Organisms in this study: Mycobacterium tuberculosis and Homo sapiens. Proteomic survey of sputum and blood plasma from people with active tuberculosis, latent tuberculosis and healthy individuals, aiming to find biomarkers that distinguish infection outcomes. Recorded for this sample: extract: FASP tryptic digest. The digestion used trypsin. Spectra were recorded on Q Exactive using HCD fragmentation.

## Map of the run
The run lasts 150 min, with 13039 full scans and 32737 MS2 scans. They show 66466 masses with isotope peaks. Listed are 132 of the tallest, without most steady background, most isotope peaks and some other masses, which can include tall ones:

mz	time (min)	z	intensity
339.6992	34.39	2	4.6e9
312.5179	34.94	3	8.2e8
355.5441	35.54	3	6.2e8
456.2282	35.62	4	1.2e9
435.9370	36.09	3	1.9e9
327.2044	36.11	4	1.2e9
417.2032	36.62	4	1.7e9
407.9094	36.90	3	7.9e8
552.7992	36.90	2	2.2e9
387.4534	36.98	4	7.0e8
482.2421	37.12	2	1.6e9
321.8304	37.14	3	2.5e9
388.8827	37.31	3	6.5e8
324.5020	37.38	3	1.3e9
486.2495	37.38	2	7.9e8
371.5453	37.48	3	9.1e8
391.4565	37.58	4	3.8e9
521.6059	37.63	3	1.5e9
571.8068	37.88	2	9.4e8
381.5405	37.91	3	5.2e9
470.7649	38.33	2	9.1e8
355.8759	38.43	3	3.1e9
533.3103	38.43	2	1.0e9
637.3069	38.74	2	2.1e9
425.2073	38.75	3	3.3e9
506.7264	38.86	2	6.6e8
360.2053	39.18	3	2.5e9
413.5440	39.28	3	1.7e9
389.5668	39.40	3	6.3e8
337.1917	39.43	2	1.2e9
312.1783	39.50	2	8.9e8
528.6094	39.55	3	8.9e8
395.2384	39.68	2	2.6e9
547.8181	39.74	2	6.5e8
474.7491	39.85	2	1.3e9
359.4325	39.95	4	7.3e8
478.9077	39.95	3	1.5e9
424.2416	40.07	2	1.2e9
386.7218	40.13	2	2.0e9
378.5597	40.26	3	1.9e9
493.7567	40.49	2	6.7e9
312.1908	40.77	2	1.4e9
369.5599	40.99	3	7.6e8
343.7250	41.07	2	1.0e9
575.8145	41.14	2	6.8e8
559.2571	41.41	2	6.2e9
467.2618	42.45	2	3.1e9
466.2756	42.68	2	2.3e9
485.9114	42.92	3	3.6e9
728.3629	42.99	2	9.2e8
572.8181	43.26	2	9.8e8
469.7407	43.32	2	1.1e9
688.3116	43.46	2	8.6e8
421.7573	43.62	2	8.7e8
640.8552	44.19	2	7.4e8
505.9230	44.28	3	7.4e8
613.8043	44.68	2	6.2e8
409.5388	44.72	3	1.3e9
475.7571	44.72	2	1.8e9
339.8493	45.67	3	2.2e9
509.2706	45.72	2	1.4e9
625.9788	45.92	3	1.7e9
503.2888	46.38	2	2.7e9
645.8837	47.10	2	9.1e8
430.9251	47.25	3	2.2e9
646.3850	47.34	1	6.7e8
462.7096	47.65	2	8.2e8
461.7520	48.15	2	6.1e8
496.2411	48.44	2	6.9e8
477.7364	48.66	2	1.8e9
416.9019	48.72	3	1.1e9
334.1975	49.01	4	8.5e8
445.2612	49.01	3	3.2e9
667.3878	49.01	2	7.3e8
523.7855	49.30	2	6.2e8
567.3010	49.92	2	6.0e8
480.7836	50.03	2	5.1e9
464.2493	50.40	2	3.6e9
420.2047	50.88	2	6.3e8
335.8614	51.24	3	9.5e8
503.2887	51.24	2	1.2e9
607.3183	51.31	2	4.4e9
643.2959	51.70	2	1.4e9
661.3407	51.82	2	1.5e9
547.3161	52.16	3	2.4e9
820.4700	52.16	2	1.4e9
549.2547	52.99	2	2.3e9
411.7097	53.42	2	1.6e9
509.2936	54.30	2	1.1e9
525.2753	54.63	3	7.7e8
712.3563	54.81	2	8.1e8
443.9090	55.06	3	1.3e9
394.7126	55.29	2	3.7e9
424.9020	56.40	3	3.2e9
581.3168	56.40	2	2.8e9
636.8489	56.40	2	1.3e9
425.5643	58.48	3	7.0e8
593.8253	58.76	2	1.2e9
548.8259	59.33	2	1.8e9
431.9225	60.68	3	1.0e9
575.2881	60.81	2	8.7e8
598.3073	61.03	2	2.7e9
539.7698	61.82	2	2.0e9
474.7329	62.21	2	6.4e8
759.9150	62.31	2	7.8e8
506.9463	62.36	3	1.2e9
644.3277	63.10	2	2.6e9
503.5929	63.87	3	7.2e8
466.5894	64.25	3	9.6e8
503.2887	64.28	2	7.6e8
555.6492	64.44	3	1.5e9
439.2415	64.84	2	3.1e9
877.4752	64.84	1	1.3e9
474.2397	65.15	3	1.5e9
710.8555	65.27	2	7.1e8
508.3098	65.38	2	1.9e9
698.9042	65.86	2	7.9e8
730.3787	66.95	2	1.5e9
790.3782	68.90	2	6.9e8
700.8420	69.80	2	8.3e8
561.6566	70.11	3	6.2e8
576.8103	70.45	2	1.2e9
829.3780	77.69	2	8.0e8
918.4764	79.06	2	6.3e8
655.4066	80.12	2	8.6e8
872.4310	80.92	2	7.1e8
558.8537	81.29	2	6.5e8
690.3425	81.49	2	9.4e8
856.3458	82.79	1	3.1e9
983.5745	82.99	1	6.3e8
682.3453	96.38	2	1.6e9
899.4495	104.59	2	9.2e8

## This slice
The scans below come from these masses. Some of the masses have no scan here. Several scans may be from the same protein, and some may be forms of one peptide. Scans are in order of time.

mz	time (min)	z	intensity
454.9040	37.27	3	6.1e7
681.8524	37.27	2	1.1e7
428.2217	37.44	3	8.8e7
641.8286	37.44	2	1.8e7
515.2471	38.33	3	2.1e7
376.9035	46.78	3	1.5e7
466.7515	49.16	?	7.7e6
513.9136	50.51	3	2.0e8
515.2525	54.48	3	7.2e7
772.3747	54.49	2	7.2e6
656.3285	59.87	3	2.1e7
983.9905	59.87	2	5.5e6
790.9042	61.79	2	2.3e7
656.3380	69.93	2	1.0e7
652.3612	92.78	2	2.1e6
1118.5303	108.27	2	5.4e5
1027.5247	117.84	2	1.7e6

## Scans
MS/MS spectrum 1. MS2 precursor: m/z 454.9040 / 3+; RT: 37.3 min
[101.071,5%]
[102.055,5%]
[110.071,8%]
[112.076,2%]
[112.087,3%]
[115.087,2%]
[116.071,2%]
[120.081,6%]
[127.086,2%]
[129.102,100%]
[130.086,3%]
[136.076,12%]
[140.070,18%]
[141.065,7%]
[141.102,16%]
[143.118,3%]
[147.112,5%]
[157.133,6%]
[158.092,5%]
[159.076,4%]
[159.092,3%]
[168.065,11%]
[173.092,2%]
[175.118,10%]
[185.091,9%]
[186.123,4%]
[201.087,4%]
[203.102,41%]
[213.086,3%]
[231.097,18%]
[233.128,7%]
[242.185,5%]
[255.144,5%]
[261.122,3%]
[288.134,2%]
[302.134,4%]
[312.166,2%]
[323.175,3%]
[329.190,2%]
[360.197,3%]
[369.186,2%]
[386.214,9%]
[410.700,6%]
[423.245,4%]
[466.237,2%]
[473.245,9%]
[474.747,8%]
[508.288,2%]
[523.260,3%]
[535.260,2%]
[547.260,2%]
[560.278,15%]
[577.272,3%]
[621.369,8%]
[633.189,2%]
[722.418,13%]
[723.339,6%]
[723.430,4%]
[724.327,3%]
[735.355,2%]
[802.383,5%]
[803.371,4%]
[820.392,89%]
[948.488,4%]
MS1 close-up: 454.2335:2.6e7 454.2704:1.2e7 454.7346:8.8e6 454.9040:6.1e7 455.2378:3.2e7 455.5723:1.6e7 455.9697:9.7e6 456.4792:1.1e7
Peaks accounted for: imm(E) = 102.055 | imm(R-NH3) = 112.087 | imm(Y) = 136.076 | y1-NH3 = 158.092 | int(EA-CO) = 173.092 | y1 = 175.118 | int(EA) = 201.087 | a2 = 203.102 | b2-H2O = 213.086 | b2 = 231.097 | int(PY-CO) = 233.128 | int(LK) = 242.185 | y2-NH3 = 255.144 | int(PY) = 261.122 | b3 = 302.134 | y3-NH3 = 312.166 | y3 = 329.190 | y4-NH3 = 369.186 | y4 = 386.214 | y8++ = 410.700 | y9-NH3++ = 466.237 | y5 = 473.245 | y9++ = 474.747 | y6 = 560.278 | y7 = 723.339 | y8-H2O = 802.383 | y8-NH3 = 803.371 | y8 = 820.392 | y9 = 948.488
Possible peptides:
* TEALKPYSSGGPR (prob. 99%)
Source protein: Glucose-6-phosphate isomerase (GPI, P06744)

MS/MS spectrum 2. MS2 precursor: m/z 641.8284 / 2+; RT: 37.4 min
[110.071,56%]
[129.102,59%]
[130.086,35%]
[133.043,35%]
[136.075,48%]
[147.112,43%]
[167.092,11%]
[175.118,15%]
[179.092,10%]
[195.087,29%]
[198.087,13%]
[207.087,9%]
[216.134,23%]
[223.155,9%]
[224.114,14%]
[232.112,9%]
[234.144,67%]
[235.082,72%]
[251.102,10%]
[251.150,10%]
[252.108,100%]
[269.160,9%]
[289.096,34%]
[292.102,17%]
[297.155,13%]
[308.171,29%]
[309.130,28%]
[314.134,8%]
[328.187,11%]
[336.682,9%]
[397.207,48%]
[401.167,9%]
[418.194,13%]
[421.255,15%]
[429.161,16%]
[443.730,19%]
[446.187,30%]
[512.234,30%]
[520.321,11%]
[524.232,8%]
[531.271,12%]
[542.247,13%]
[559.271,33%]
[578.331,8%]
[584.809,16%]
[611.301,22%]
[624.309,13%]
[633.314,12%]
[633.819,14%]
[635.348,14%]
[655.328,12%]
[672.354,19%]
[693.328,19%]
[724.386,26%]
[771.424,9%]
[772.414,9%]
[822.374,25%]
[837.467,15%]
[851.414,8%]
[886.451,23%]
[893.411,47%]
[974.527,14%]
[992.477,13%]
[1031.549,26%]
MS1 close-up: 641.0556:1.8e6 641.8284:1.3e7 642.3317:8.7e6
Peaks accounted for: imm(H) = 110.071 | y1-H2O = 129.102 | y1-NH3 = 130.086 | imm(Y) = 136.075 | y1 = 147.112 | int(HG-CO) = 167.092 | int(HG) = 195.087 | y2-H2O = 216.134 | int(HI-CO) = 223.155 | a2 = 224.114 | y2 = 234.144 | b2-NH3 = 235.082 | int(YS) = 251.102 | int(HI) = 251.150 | b2 = 252.108 | b3-NH3 = 292.102 | int(GHI) = 308.171 | b3 = 309.130 | int(LVD) = 328.187 | b6++ = 336.682 | y3 = 397.207 | a4 = 418.194 | int(GHIL) = 421.255 | b4-NH3 = 429.161 | b8++ = 443.730 | b4 = 446.187 | y4 = 512.234 | b5-NH3 = 542.247 | b5 = 559.271 | y10++ = 584.809 | y5 = 611.301 | precursor-NH3++ = 633.314 | precursor-NH3++ M+1 = 633.819 | b6-NH3 = 655.328 | b6 = 672.354 | y6 = 724.386 | b7 = 771.424 | y7 = 837.467 | b8 = 886.451 | y8 = 974.527 | y9 = 1031.549
Possible peptides:
* NHGHILVDYSK (prob. 99%)
Source protein: Glucose-6-phosphate isomerase (GPI, P06744)

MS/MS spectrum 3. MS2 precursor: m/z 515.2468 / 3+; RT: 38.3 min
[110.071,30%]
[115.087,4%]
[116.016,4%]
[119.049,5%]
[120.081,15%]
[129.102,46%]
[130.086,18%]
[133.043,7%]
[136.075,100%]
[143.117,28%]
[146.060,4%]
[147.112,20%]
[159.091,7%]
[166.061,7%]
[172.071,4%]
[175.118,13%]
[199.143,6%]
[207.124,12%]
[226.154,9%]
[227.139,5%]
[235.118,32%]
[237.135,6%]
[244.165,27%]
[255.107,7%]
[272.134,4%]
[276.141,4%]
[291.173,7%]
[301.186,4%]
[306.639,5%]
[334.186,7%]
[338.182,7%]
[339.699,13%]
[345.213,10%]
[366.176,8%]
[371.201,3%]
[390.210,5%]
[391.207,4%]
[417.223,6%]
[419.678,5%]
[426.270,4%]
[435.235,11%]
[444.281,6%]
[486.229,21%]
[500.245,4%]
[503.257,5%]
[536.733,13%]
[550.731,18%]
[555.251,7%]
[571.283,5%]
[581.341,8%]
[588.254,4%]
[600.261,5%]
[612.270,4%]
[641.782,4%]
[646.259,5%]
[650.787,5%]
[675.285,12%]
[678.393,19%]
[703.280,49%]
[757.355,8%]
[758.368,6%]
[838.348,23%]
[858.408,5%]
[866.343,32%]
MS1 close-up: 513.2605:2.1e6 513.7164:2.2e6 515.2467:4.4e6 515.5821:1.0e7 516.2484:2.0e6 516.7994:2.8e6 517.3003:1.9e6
Peaks accounted for: imm(H) = 110.071 | y1-H2O = 129.102 | y1-NH3 = 130.086 | imm(C(cam)) = 133.043 | imm(Y) = 136.075 | y1 = 147.112 | int(PH-CO) = 207.124 | y2-H2O = 226.154 | y2-NH3 = 227.139 | int(PH) = 235.118 | int(HV) = 237.135 | y2 = 244.165 | b2-NH3 = 255.107 | b2 = 272.134 | y5++ = 291.173 | int(PHV) = 334.186 | int(HVT) = 338.182 | y6++ = 339.699 | y3 = 345.213 | b3 = 371.201 | y4-H2O = 426.270 | int(PHVT) = 435.235 | y4 = 444.281 | b4 = 486.229 | b9++ = 550.731 | y5 = 581.341 | b10++ = 600.261 | b11-H2O++ = 641.782 | b5 = 646.259 | b11++ = 650.787 | a6 = 675.285 | y6 = 678.393 | b6 = 703.280 | a7 = 838.348 | b7 = 866.343
Possible peptides:
* DRVDC[+57.0215]GYPHVTPK (prob. 99%)
Source protein: Trefoil factor 3 (TFF3, Q07654)

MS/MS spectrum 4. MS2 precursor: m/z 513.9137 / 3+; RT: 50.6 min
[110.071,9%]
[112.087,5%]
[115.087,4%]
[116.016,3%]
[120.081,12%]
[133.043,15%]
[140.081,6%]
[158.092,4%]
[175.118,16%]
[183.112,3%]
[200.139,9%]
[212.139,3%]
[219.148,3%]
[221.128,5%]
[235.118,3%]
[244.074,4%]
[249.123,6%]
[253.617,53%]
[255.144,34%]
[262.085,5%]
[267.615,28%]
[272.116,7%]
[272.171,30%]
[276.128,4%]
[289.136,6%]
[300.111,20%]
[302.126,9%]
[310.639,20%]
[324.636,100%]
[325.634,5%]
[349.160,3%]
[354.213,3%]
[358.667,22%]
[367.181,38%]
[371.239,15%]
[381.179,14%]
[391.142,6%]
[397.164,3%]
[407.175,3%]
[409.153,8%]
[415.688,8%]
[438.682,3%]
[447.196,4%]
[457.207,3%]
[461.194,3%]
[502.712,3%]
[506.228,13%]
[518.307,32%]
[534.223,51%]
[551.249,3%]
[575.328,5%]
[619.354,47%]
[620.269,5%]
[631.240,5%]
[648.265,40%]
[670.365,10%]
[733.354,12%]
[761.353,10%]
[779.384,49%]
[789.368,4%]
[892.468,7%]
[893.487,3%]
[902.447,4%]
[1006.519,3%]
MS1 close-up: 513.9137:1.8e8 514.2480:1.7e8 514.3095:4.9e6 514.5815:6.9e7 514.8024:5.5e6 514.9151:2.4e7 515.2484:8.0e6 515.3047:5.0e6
Peaks accounted for: none made
Possible peptides: no confident match

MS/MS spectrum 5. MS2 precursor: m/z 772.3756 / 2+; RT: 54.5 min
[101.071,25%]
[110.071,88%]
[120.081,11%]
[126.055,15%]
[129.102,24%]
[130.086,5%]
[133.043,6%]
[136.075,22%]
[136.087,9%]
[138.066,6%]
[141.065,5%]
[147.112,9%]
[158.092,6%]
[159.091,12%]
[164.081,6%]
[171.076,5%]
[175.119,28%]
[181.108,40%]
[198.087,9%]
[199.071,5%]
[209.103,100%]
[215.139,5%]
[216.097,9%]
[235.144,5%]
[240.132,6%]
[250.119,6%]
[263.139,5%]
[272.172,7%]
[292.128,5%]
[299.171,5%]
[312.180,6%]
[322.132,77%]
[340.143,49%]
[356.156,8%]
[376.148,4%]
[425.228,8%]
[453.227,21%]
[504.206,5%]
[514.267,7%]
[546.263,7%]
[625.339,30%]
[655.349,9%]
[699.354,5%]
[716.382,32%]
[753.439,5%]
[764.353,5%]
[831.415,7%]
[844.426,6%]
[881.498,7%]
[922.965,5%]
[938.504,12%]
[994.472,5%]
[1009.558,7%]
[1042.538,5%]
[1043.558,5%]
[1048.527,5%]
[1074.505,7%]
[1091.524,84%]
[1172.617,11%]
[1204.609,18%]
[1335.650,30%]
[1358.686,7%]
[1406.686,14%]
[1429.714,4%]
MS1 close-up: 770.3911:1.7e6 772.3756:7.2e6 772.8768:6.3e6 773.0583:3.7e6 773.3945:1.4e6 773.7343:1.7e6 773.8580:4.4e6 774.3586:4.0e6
Peaks accounted for: imm(Q) = 101.071 | imm(H) = 110.071 | imm(Y) = 136.075 | y1-NH3 = 158.092 | y1 = 175.119 | a2 = 181.108 | b2 = 209.103 | int(QY) = 292.128 | y2 = 312.180 | b3-H2O = 322.132 | b3 = 340.143 | int(PYD) = 376.148 | b4 = 453.227 | int(PYDQ) = 504.206 | y8++ = 546.263 | y5-NH3 = 699.354 | y5 = 716.382 | y6 = 831.415 | y7 = 994.472 | y8-NH3 = 1074.505 | y8 = 1091.524 | y9 = 1204.609 | y10 = 1335.650 | y11 = 1406.686
Possible peptides:
* HAMLPYDQYLHR (prob. 99%)
Source protein: Glucose-6-phosphate isomerase (GPI, P06744)

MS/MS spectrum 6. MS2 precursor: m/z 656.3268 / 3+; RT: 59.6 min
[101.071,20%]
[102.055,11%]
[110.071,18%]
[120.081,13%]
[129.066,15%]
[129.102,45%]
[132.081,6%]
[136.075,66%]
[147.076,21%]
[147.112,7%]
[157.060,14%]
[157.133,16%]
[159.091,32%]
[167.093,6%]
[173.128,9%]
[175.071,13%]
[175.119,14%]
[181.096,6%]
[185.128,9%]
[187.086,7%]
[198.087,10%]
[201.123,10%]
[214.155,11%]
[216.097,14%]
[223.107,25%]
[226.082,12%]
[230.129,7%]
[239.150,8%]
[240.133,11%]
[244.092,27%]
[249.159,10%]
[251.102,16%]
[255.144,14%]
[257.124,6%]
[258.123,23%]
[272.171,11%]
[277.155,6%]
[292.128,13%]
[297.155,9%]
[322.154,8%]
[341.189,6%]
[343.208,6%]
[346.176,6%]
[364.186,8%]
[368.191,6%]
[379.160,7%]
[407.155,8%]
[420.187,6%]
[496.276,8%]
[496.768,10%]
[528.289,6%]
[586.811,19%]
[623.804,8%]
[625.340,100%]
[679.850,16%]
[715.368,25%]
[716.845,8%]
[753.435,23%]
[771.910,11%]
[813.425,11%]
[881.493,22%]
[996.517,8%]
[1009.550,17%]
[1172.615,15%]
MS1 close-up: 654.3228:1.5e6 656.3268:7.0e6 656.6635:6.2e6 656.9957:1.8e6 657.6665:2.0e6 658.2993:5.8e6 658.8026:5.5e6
Peaks accounted for: imm(Q) = 101.071 | imm(Y) = 136.075 | a2 = 147.076 | b2-H2O = 157.060 | int(LA-CO) = 157.133 | imm(W) = 159.091 | b2 = 175.071 | y1 = 175.119 | int(LA) = 185.128 | int(SY-CO) = 223.107 | int(AW-CO) = 230.129 | b3-H2O = 244.092 | int(YL-CO) = 249.159 | int(SY) = 251.102 | y2-NH3 = 255.144 | int(QQ) = 257.124 | int(AW) = 258.123 | y2 = 272.171 | int(YL) = 277.155 | int(YQ) = 292.128 | int(QAP) = 297.155 | y3 = 343.208 | int(SYL-H2O) = 346.176 | int(SYL) = 364.186 | b4-H2O = 407.155 | int(YQQ) = 420.187 | y9-NH3++ = 496.768 | y5 = 528.289 | y10++ = 586.811 | y6 = 625.340 | y11++ = 679.850 | y12++ = 715.368 | y7 = 753.435 | y13++ = 771.910 | y8 = 881.493 | y9 = 1009.550 | y10 = 1172.615
Possible peptides:
* SSSYLAWYQQKPGQAPR (prob. 99%)
Source protein: Immunoglobulin kappa variable 3-20 (IGKV3-20, P01619)

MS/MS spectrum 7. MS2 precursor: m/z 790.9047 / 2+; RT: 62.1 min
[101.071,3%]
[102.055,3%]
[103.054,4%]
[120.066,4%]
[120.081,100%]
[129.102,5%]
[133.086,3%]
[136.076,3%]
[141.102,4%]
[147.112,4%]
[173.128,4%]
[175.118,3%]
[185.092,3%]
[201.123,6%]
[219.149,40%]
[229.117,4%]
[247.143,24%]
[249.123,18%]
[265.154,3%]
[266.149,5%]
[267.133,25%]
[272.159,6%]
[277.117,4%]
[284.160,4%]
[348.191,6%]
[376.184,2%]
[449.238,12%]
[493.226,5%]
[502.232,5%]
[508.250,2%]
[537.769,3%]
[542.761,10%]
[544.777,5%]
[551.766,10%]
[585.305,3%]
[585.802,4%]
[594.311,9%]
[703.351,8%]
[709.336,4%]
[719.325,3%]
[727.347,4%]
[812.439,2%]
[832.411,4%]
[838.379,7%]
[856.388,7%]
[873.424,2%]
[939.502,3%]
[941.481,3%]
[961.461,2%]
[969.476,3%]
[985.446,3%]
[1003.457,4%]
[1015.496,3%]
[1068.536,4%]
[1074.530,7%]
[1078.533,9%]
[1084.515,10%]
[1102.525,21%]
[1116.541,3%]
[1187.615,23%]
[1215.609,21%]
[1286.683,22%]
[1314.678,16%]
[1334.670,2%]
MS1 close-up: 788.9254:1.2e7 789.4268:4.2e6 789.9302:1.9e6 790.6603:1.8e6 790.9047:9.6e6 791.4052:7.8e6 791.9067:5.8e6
Peaks accounted for: y1-H2O = 102.055 | y1 = 120.066 | imm(F) = 120.081 | int(SI-CO) = 173.128 | int(SI) = 201.123 | a2 = 219.149 | b2 = 247.143 | y2-H2O = 249.123 | y2 = 267.133 | int(FE) = 277.117 | a3 = 348.191 | b3 = 376.184 | b9++ = 508.250 | b10-H2O++ = 542.761 | b10++ = 551.766 | y11-H2O++ = 594.311 | b6 = 703.351 | b9 = 1015.496 | a10 = 1074.530 | b10-H2O = 1084.515 | b10 = 1102.525 | y11-H2O = 1187.615 | b11 = 1215.609 | a12 = 1286.683 | b12 = 1314.678 | y12 = 1334.670
Possible peptides:
* VFEGNRPTNSIVFT (prob. 99%)
Source protein: Glucose-6-phosphate isomerase (GPI, P06744)

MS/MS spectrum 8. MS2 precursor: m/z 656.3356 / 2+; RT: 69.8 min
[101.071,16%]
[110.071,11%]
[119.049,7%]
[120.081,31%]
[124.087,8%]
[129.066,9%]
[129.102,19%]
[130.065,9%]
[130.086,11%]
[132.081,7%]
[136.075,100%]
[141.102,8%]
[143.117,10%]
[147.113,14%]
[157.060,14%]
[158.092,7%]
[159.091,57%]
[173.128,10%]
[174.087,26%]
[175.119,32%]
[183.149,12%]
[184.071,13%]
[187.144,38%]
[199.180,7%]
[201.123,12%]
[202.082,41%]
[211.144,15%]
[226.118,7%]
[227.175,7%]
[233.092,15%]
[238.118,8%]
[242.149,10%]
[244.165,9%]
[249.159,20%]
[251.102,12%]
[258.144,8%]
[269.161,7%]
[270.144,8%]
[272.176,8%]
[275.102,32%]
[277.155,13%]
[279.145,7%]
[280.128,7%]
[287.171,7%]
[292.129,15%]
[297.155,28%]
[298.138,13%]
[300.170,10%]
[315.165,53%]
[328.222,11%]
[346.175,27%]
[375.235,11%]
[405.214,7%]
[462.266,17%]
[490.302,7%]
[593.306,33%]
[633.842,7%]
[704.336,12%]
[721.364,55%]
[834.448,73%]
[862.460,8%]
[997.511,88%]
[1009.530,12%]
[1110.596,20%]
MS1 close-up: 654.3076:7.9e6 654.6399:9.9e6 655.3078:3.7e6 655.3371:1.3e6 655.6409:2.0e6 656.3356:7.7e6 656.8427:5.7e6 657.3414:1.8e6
Peaks accounted for: imm(Q) = 101.071 | y1-H2O = 129.102 | y1-NH3 = 130.086 | imm(Y) = 136.075 | y1 = 147.113 | a2 = 174.087 | b2-H2O = 184.071 | b2 = 202.082 | int(LY) = 277.155 | a3 = 287.171 | y5++ = 297.155 | b3-NH3 = 298.138 | b3 = 315.165 | int(YLQ) = 405.214 | y4 = 462.266 | y5 = 593.306 | y6-NH3 = 704.336 | y6 = 721.364 | y7 = 834.448 | y8 = 997.511 | y9 = 1110.596
Possible peptides:
* NSLYLQMN[+0.9840]SLK (prob. 95%)
Source protein: Immunoglobulin heavy variable 3-72 (IGHV3-72, A0A0B4J1Y9)

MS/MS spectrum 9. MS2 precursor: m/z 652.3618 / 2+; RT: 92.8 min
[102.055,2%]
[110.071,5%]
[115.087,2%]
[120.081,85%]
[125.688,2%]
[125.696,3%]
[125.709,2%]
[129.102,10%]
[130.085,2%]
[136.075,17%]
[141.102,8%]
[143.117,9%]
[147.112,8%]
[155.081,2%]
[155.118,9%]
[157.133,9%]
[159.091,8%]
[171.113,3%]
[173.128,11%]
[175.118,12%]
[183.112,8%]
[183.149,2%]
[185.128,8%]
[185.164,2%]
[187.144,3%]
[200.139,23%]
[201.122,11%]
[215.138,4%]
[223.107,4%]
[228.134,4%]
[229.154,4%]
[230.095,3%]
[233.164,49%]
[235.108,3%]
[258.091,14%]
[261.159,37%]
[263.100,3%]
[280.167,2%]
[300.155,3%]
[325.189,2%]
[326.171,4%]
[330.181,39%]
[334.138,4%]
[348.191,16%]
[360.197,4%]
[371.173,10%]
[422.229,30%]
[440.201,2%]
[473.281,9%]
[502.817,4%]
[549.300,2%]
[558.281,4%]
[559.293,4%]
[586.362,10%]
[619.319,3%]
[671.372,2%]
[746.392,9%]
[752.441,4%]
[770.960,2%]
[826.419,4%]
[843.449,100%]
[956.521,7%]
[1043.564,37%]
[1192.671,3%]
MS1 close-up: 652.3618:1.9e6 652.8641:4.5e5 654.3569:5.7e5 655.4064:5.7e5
Peaks accounted for: imm(F) = 120.081 | int(LS-CO) = 173.128 | y1 = 175.118 | int(LS-H2O) = 183.112 | int(LN-CO) = 200.139 | int(LS) = 201.122 | int(LN) = 228.134 | int(PC[+57.0215]-CO) = 230.095 | a2 = 233.164 | int(PC[+57.0215]) = 258.091 | b2 = 261.159 | b3-H2O = 330.181 | b3 = 348.191 | y3 = 360.197 | int(LPC[+57.0215]) = 371.173 | y7++ = 422.229 | y4 = 473.281 | y5 = 586.362 | y6 = 746.392 | y7-NH3 = 826.419 | y7 = 843.449 | y8 = 956.521 | y9 = 1043.564
Possible peptides:
* FLSLPC[+57.0215]ILNAR (prob. 99%)
Source protein: L-lactate dehydrogenase B chain (LDHB, P07195)

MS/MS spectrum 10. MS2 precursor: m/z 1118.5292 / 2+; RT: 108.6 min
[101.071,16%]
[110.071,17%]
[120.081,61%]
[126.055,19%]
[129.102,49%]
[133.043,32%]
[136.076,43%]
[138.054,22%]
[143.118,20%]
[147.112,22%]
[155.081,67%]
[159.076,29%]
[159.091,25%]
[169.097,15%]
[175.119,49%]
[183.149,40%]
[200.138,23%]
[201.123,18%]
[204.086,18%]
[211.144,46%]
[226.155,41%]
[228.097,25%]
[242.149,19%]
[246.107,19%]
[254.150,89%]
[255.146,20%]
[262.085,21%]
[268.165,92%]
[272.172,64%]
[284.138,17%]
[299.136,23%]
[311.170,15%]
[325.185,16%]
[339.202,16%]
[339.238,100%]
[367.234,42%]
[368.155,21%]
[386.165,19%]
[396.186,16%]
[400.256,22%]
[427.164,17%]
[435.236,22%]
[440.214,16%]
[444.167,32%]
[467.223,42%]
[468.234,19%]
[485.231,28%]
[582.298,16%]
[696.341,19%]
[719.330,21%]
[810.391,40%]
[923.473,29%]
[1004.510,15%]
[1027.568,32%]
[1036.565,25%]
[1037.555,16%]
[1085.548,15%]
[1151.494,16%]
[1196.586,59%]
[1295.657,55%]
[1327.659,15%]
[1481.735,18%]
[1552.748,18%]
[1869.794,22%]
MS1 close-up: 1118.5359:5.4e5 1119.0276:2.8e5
Peaks accounted for: imm(Q) = 101.071 | imm(F) = 120.081 | imm(C(cam)) = 133.043 | imm(W) = 159.091 | a2 = 183.149 | b2 = 211.144 | int(PGV) = 254.150 | b3 = 268.165 | int(PLQ) = 339.202 | a4 = 339.238 | b4 = 367.234 | int(QE[+57.0215]A-H2O) = 368.155 | int(QE[+57.0215]A) = 386.165 | y3 = 427.164 | int(PWC[+57.0215]) = 444.167 | int(PWC[+57.0215]FK) = 719.330 | b7 = 810.391 | b9 = 1085.548 | y9 = 1151.494 | y14 = 1869.794
Possible peptides:
* IPGVPWC[+57.0215]FKPLQE[+57.0215]AEC[+57.0215]TF (prob. 20%)
* IPGVPWC[+57.0215]FKPLQEAE[+57.0215]C[+57.0215]TF (prob. 20%)
The fragments leave the site open.
Source protein: Trefoil factor 3 (TFF3, Q07654), if the peptide is right

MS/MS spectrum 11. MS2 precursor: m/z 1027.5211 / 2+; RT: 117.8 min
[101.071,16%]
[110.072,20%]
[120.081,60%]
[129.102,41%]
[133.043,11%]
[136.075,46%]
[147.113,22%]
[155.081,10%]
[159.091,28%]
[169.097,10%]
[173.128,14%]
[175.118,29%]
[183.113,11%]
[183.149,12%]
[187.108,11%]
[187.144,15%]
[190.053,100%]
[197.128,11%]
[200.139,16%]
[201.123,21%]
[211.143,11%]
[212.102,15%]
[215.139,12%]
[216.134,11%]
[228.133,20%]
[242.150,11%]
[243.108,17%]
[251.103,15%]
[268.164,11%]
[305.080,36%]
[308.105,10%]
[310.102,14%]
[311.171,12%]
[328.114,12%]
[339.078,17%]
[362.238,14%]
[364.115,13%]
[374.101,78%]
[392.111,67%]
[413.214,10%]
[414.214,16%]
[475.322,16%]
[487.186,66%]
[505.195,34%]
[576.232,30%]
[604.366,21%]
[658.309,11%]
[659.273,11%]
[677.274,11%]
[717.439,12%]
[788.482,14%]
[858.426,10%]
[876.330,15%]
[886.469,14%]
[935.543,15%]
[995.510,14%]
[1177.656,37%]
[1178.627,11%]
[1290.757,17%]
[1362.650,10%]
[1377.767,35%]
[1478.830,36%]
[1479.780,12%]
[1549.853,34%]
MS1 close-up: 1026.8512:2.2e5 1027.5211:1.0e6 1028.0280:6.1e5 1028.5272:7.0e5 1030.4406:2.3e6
Peaks accounted for: imm(Q) = 101.071 | imm(F) = 120.081 | y1-H2O = 129.102 | y1 = 147.113 | int(SL-CO) = 173.128 | int(SL-H2O) = 183.113 | b1 = 190.053 | int(IN-CO) = 200.139 | int(SL) = 201.123 | int(SK) = 216.134 | int(IN) = 228.133 | int(NQ) = 243.108 | b2 = 305.080 | b3-CH4SO = 328.114 | y3 = 362.238 | a3 = 364.115 | b3-H2O = 374.101 | b3 = 392.111 | y4 = 475.322 | b4-H2O = 487.186 | b4 = 505.195 | b5 = 576.232 | y5 = 604.366 | b6-H2O = 659.273 | b6 = 677.274 | y6 = 717.439 | y7 = 788.482 | y8 = 935.543 | y10 = 1177.656 | y12 = 1377.767 | y13 = 1478.830 | y14 = 1549.853
Possible peptides:
* [+42.0106]-M[+15.9949]DSLATSINQFALELSKK (prob. 99%)
Source protein: Serpin B10 (SERPINB10, P48595)

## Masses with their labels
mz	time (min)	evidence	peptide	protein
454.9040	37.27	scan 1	TEALKPYSSGGPR	GPI
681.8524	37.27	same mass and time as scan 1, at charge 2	TEALKPYSSGGPR	GPI
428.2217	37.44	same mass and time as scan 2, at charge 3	NHGHILVDYSK	GPI
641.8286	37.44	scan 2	NHGHILVDYSK	GPI
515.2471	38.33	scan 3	DRVDC[+57.0215]GYPHVTPK	TFF3
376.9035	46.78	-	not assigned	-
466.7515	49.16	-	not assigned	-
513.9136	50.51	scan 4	not assigned	-
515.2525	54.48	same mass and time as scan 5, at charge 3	HAMLPYDQYLHR	GPI
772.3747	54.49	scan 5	HAMLPYDQYLHR	GPI
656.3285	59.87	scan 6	SSSYLAWYQQKPGQAPR	IGKV3-20
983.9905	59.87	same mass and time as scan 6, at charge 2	SSSYLAWYQQKPGQAPR	IGKV3-20
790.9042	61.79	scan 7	VFEGNRPTNSIVFT	GPI
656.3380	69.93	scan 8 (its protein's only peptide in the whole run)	NSLYLQMN[+0.9840]SLK	IGHV3-72 (rests on one peptide)
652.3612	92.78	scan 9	FLSLPC[+57.0215]ILNAR	LDHB
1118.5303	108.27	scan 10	IPGVPWC[+57.0215]FKPLQE[+57.0215]AEC[+57.0215]TF (only a guess)	TFF3, if the peptide is right
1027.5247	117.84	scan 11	[+42.0106]-M[+15.9949]DSLATSINQFALELSKK	SERPINB10

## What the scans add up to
- Scans 1, 2, 5 and 7: 4 peptides of Glucose-6-phosphate isomerase (GPI, P06744). These scans cover residues 47-57, 168-180, 336-347 and 467-480 of its 558 residues.